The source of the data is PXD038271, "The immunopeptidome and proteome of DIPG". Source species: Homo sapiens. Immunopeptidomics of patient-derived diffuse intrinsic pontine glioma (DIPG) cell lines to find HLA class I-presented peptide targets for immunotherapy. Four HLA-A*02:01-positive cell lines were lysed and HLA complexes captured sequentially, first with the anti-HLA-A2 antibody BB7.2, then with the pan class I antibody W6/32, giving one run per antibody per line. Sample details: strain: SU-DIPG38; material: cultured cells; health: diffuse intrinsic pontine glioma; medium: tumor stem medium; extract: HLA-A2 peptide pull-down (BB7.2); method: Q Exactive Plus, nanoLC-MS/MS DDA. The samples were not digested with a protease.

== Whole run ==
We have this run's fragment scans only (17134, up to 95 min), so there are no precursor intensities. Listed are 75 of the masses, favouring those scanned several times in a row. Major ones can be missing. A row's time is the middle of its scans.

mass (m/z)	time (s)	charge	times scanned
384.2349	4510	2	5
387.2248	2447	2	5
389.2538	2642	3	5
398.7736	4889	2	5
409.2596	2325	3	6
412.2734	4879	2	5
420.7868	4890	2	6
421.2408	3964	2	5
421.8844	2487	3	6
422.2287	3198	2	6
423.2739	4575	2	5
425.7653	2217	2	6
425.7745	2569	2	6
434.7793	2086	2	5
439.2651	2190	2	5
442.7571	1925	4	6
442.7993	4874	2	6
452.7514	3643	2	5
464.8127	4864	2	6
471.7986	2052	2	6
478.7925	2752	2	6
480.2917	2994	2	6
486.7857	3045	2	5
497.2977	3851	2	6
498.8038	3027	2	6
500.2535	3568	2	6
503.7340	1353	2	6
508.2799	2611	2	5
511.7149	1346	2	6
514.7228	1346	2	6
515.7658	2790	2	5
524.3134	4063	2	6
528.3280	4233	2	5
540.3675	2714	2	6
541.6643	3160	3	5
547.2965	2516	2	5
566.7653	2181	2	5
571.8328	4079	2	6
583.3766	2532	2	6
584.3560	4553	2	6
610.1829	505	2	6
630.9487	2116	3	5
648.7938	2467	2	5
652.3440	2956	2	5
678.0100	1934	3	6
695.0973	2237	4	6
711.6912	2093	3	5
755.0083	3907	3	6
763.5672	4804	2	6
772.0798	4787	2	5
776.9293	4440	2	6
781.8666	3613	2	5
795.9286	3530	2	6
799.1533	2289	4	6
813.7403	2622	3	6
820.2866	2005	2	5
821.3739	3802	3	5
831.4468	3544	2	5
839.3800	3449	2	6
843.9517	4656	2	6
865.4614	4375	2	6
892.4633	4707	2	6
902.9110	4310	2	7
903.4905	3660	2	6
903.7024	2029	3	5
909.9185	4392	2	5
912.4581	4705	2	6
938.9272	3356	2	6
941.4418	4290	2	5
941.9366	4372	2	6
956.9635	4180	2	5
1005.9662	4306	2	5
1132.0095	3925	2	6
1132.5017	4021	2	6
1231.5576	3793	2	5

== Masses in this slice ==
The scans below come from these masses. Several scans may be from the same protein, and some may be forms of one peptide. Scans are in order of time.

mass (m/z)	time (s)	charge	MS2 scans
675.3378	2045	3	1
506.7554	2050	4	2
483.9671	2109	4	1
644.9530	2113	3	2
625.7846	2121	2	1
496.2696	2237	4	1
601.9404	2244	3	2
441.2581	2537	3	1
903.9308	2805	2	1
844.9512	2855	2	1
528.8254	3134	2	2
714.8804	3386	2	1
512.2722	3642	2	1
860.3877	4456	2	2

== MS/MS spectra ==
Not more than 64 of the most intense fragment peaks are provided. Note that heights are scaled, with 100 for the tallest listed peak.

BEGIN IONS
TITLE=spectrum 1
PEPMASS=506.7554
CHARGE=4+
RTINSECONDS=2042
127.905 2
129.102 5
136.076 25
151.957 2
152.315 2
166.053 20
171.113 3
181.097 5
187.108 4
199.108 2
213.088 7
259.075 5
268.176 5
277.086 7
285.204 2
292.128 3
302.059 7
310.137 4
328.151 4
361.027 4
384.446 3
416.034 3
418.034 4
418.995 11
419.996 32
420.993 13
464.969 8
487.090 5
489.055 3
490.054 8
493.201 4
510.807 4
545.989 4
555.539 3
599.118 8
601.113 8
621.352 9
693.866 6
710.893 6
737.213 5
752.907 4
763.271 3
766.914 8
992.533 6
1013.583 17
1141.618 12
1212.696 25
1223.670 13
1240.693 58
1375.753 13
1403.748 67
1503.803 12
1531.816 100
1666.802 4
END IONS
Peaks accounted for: 166.053 (y1), 493.201 (y4), 285.204 (b2), 1141.618 (b10), 1240.693 (b11), 1403.748 (b12), 1531.816 (b13), 277.086 (y2-18), 268.176 (b2-17), 1223.670 (b11-17), 693.866 (b12-17(2+)), 1212.696 (a11), 1375.753 (a12), 171.113 (int. PT-28), 181.097 (int. PT-18), 199.108 (int. PT), 292.128 (int. YQ), 328.151 (int. PTE), 136.076 (Y immonium)
Top hit: KRPSAPFRSNVYQPTEM[Oxidation], 0.90

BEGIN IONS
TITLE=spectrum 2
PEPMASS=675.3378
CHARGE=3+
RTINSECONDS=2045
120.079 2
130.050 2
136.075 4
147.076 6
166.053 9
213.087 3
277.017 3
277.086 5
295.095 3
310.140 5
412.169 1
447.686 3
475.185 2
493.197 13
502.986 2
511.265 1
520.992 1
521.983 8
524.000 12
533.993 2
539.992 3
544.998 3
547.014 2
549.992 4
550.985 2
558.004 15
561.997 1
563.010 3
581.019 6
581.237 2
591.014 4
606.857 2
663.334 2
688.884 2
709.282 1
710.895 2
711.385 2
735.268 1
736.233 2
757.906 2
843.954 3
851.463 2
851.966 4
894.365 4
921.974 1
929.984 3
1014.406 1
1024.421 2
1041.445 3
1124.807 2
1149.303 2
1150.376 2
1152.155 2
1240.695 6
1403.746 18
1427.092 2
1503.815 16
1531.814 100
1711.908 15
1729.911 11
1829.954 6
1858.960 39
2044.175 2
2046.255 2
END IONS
Same neutral mass as scan 1, at another charge and at about the same time. The peaks in common include that scan's b11, b12, b13, y1 and y4.
Peaks accounted for: 166.053 (y1), 295.095 (y2), 493.197 (y4), 1240.695 (b11), 1403.746 (b12), 1531.814 (b13), 1729.911 (b15), 1858.960 (b16), 929.984 (b16(2+)), 277.086 (y2-18), 475.185 (y4-18), 757.906 (b13-17(2+)), 1711.908 (b15-18), 1503.815 (a13), 120.079 (F immonium), 136.075 (Y immonium)
Top hit: KRPSAPFRSNVYQPTEM[Oxidation], 0.90

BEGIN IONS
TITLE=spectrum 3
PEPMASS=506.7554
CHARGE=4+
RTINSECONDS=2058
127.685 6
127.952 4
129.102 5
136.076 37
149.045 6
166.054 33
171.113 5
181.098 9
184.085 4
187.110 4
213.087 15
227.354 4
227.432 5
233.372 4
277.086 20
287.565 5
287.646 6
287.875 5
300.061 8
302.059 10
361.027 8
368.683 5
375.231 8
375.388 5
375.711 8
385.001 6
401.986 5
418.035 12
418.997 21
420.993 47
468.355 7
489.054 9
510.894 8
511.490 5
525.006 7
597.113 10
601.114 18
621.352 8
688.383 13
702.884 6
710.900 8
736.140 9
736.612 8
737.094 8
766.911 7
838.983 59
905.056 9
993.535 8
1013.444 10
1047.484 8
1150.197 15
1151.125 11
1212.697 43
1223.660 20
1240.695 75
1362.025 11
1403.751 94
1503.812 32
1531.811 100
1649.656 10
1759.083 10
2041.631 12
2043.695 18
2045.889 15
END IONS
The same precursor as scan 1 and at about the same time. The peaks in common include scan 1's b11, b12, b13 and y1.
Peaks accounted for: 166.054 (y1), 1240.695 (b11), 1403.751 (b12), 1531.811 (b13), 277.086 (y2-18), 1223.660 (b11-17), 1212.697 (a11), 1503.812 (a13), 136.076 (Y immonium)
Top hit: KRPSAPFRSNVYQPTEM[Oxidation], 0.90

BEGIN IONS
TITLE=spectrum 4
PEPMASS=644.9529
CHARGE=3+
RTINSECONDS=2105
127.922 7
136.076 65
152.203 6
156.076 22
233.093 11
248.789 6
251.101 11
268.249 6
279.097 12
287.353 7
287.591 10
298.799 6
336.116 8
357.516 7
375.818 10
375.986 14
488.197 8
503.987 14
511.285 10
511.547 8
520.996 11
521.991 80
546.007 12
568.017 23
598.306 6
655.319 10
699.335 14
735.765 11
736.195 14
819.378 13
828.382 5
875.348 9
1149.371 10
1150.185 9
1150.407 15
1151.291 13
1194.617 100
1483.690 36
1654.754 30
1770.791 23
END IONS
Peaks accounted for: 156.076 (y1), 655.319 (y10(2+)), 1483.690 (y12), 1654.754 (y14), 279.097 (b2), 336.116 (b3), 251.101 (a2), 136.076 (Y immonium)
Top hit: YDGNSSDPENWDRKLH, 0.90

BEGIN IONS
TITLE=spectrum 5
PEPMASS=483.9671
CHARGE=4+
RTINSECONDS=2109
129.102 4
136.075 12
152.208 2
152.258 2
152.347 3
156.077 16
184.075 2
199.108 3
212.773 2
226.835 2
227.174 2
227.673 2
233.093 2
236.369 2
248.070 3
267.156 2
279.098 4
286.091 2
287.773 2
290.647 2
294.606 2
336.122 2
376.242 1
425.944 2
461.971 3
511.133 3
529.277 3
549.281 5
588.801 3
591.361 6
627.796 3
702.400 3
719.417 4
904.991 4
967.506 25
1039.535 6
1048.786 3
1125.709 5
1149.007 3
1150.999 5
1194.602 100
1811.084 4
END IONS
Same neutral mass as scan 4, at another charge and at about the same time. Recurring here: scan 4's b2, b3 and y1.
Peaks accounted for: 156.077 (y1), 549.281 (y8(2+)), 1194.602 (y9), 279.098 (b2), 336.122 (b3), 588.801 (y9-18(2+)), 136.075 (Y immonium)
Top hit: YDGNSSDPENWDRKLH, 0.90

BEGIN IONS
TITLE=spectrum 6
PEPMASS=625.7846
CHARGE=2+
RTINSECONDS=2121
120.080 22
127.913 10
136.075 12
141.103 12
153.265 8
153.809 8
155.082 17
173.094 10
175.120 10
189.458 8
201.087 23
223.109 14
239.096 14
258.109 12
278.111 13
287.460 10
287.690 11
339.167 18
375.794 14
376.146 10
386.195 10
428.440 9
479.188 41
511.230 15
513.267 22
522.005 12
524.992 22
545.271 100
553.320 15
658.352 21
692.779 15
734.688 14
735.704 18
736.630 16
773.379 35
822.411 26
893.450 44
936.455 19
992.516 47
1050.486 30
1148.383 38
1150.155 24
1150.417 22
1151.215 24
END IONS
Peaks accounted for: 175.120 (y1), 545.271 (y5), 658.352 (y6), 773.379 (y7), 936.455 (y8), 1050.486 (y9), 201.087 (b2), 173.094 (a2), 136.075 (Y immonium)
Top hit: AENYDIPSADR, 0.99

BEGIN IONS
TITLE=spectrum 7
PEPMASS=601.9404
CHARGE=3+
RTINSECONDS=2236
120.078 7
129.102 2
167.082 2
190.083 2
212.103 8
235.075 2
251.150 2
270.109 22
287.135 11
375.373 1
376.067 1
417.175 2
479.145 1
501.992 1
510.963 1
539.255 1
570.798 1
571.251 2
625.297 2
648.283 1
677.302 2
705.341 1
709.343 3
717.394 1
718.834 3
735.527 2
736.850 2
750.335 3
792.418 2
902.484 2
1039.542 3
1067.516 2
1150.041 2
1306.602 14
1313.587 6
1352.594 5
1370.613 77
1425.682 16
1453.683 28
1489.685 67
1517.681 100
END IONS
Peaks accounted for: 190.083 (y2), 287.135 (y3), 235.075 (b2), 479.145 (b4), 571.251 (b10(2+)), 1313.587 (b12), 1370.613 (b13), 1517.681 (b14), 270.109 (y3-17), 417.175 (y4-17), 1352.594 (b13-18), 677.302 (b13-17(2+)), 1453.683 (b14-64), 750.335 (b14-18(2+)), 1489.685 (a14), 212.103 (int. PN), 120.078 (F immonium)
Top hit: SM[Oxidation]DEHNAALRTAGFPNG, 0.90

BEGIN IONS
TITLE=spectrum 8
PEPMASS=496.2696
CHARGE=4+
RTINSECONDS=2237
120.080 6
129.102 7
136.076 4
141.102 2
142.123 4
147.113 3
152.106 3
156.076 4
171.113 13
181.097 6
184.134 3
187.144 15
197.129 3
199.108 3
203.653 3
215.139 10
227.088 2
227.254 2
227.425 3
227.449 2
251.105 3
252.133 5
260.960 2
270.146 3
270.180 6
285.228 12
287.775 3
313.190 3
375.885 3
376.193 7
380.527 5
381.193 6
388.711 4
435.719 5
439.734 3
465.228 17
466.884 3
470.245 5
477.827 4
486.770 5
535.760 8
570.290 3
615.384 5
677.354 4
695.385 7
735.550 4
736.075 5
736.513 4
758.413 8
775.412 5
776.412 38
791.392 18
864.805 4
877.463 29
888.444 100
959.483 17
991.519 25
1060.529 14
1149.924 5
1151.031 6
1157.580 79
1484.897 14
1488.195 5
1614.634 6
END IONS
Peaks accounted for: 156.076 (y1), 470.245 (y4), 791.392 (y7), 888.444 (y8), 959.483 (y9), 1060.529 (y10), 1157.580 (y11), 171.113 (b2), 270.180 (b3), 435.719 (y8-18(2+)), 570.290 (y11-18(2+)), 677.354 (y13-18(2+)), 181.097 (int. PT-18), 187.144 (int. TI-28), 197.129 (int. TI-18), 199.108 (int. PT), 215.139 (int. TI), 252.133 (int. PTA-18), 270.146 (int. PTA)
Top hit: AVVLNGGTIPTAPPSHTGRH, 0.90

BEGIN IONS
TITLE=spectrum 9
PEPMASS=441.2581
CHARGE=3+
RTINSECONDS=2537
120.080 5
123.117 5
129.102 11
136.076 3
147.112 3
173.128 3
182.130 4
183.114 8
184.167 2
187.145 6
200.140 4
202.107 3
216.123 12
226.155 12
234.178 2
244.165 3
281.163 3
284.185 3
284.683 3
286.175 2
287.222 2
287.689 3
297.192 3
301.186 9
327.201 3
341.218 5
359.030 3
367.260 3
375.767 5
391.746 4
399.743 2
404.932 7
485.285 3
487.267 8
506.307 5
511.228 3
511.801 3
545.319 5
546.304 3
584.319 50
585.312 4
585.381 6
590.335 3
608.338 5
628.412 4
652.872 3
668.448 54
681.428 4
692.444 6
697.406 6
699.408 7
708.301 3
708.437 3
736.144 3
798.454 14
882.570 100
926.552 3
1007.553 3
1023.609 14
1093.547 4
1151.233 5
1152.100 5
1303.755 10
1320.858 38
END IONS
Peaks accounted for: 147.112 (y1), 244.165 (y2), 301.186 (y3), 487.267 (y4), 584.319 (y5), 697.406 (y6), 798.454 (y7), 926.552 (y8), 1023.609 (y9), 129.102 (y1-18), 226.155 (y2-18), 281.163 (b3-18), 506.307 (b5-18), 608.338 (b6-17), 200.140 (a2), 297.192 (int. APK), 327.201 (int. PKT)
Top hit: QVAPKTLPWGPK, 0.99

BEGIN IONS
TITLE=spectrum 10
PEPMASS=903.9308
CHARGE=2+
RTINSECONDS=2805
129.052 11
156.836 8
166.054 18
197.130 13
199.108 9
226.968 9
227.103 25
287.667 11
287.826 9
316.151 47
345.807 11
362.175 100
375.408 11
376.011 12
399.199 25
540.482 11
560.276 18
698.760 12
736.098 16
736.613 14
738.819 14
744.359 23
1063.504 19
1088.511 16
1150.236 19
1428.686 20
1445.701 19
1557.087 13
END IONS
Peaks accounted for: 166.054 (y1), 362.175 (y3), 560.276 (y5), 744.359 (y7), 1063.504 (b10), 1445.701 (b14), 1428.686 (b14-17), 197.130 (int. PV), 199.108 (int. PT), 316.151 (int. SDL)
Top hit: AQGFSDLEKSPSPTPVM[Oxidation], 0.90

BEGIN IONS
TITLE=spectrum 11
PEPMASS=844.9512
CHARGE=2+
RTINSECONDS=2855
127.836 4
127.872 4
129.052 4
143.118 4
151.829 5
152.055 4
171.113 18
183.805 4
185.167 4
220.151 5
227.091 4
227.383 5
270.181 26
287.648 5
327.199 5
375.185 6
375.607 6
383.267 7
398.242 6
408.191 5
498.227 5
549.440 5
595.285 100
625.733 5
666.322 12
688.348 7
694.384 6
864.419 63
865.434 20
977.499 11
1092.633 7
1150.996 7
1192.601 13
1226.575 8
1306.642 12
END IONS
Compared with scan 8, this peptide measures about 293.16 Da lighter. The peaks in common include that scan's b2 and b3. Moved by the same mass: that scan's y7 to 498.227 (y5 here), y8 to 595.285 (y6 here), y9 to 666.322 (y7 here), y11 to 864.419 (y9 here).
Peaks accounted for: 498.227 (y5), 595.285 (y6), 666.322 (y7), 864.419 (y9), 977.499 (y10), 1192.601 (y13), 1306.642 (y14), 171.113 (b2), 270.181 (b3), 383.267 (b4), 694.384 (b8-18), 143.118 (a2)
Top hit: AVVLNGGTIPTAPPSHTG, 0.99

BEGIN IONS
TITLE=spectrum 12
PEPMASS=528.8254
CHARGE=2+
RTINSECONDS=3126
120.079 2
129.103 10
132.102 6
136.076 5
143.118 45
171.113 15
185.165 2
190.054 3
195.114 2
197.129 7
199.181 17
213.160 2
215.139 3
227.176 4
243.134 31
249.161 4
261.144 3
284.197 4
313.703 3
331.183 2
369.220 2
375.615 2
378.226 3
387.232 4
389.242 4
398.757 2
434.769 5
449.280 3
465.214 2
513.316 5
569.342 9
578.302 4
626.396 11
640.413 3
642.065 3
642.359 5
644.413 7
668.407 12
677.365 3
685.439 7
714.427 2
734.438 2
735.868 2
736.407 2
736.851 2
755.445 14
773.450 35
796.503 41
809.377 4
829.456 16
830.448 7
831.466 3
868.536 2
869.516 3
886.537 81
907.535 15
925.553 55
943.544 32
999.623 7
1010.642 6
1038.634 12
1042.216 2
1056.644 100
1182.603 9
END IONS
Peaks accounted for: 132.102 (y1), 261.144 (y2), 389.242 (y3), 644.413 (y5), 773.450 (y6), 387.232 (y6(2+)), 886.537 (y7), 999.623 (y8), 171.113 (b2), 284.197 (b3), 569.342 (b5), 668.407 (b6), 796.503 (b7), 398.757 (b7(2+)), 925.553 (b8), 243.134 (y2-18), 626.396 (y5-18), 313.703 (y5-18(2+)), 755.445 (y6-18), 378.226 (y6-18(2+)), 868.536 (y7-18), 869.516 (y7-17), 434.769 (y7-18(2+)), 907.535 (b8-18), 143.118 (a2), 640.413 (a6), 1056.644 (parent), 199.181 (int. LL-28), 227.176 (int. LL), 513.316 (int. ERVK)
Top hit: GLLERVKEL, 0.99

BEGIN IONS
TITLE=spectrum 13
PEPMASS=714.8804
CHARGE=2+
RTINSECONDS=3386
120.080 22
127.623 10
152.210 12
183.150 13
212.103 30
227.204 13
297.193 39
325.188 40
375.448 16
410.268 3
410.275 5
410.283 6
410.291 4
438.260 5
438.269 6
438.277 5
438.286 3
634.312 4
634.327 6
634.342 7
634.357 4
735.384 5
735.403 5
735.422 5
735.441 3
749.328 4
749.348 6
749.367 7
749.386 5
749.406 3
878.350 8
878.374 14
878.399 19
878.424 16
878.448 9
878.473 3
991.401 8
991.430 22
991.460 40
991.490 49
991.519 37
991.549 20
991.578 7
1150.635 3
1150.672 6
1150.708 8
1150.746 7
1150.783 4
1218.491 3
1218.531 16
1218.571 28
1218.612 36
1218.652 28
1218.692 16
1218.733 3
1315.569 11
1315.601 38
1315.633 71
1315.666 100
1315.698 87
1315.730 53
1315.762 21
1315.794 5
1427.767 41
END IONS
Peaks accounted for: 634.327 (y6), 749.367 (y7), 878.399 (y8), 991.490 (y9), 1218.612 (y12), 1315.666 (y13), 325.188 (b4), 438.269 (b5), 183.150 (a2), 297.193 (a4), 410.275 (a5), 212.103 (int. PGG)
Top hit: IPGGIIEDSCVLRG, 0.99

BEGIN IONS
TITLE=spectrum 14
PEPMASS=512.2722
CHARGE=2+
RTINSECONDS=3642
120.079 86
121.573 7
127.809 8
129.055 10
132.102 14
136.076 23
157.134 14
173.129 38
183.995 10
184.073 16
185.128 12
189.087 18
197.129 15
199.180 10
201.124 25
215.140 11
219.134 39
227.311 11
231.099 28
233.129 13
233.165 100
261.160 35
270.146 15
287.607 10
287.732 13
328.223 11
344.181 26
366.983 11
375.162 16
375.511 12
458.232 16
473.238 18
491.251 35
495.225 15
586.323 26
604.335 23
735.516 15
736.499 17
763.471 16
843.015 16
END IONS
Peaks accounted for: no ion series assigned
Top hit: unassigned

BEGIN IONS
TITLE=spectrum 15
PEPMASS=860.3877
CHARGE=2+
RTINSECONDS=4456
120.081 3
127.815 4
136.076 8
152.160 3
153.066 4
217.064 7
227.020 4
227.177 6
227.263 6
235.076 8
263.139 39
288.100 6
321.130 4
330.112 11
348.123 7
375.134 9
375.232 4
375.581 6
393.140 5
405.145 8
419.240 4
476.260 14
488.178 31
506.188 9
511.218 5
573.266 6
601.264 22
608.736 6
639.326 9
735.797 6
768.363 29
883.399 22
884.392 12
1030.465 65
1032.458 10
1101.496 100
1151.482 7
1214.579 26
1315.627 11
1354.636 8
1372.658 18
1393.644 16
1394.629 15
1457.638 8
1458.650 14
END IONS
Peaks accounted for: 263.139 (y2), 419.240 (y3), 476.260 (y4), 639.326 (y5), 768.363 (y6), 883.399 (y7), 1030.465 (y8), 1101.496 (y9), 1214.579 (y10), 1315.627 (y11), 1372.658 (y12), 348.123 (b3), 405.145 (b4), 506.188 (b5), 1457.638 (b13), 1354.636 (y12-18), 330.112 (b3-18), 488.178 (b5-18), 601.264 (b6-18), 1393.644 (b13-64), 217.064 (int. SM[Oxidation]-18), 235.076 (int. SM[Oxidation]), 120.081 (F immonium), 136.076 (Y immonium), 1458.650 (b13+i)
Top hit: [Acetyl]-ASM[Oxidation]GTLAFDEYGRPF, 0.99

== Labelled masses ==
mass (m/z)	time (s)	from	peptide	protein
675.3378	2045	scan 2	KRPSAPFRSNVYQPTEM[Oxidation]	GPRC5B
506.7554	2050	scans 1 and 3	KRPSAPFRSNVYQPTEM[Oxidation]	GPRC5B
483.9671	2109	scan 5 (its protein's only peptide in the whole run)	YDGNSSDPENWDRKLH	BTBD10 (rests on one peptide)
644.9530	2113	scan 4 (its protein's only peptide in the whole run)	YDGNSSDPENWDRKLH	BTBD10 (rests on one peptide)
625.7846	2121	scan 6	AENYDIPSADR	UBA1
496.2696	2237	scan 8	AVVLNGGTIPTAPPSHTGRH	GPRC5B
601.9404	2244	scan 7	SM[Oxidation]DEHNAALRTAGFPNG	GPRC5B
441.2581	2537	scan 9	QVAPKTLPWGPK	HDLBP
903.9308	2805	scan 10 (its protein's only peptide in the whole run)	AQGFSDLEKSPSPTPVM[Oxidation]	PPFIBP1 (rests on one peptide)
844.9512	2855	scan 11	AVVLNGGTIPTAPPSHTG	GPRC5B
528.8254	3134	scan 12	GLLERVKEL	HDLBP
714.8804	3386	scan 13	IPGGIIEDSCVLRG	CCT3
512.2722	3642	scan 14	unknown	-
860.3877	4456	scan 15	[Acetyl]-ASM[Oxidation]GTLAFDEYGRPF	CCT5

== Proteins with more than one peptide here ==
- Scans 1, 2, 3, 7, 8 and 11: 4 peptides of G-protein coupled receptor family C group 5 member B (GPRC5B, Q9NZH0). These scans cover residues 337-353 and 365-401 of its 403 residues.
- Scans 9 and 12: 2 peptides of Vigilin (HDLBP, Q00341). These scans cover residues 1033-1041 and 1256-1267 of its 1268 residues.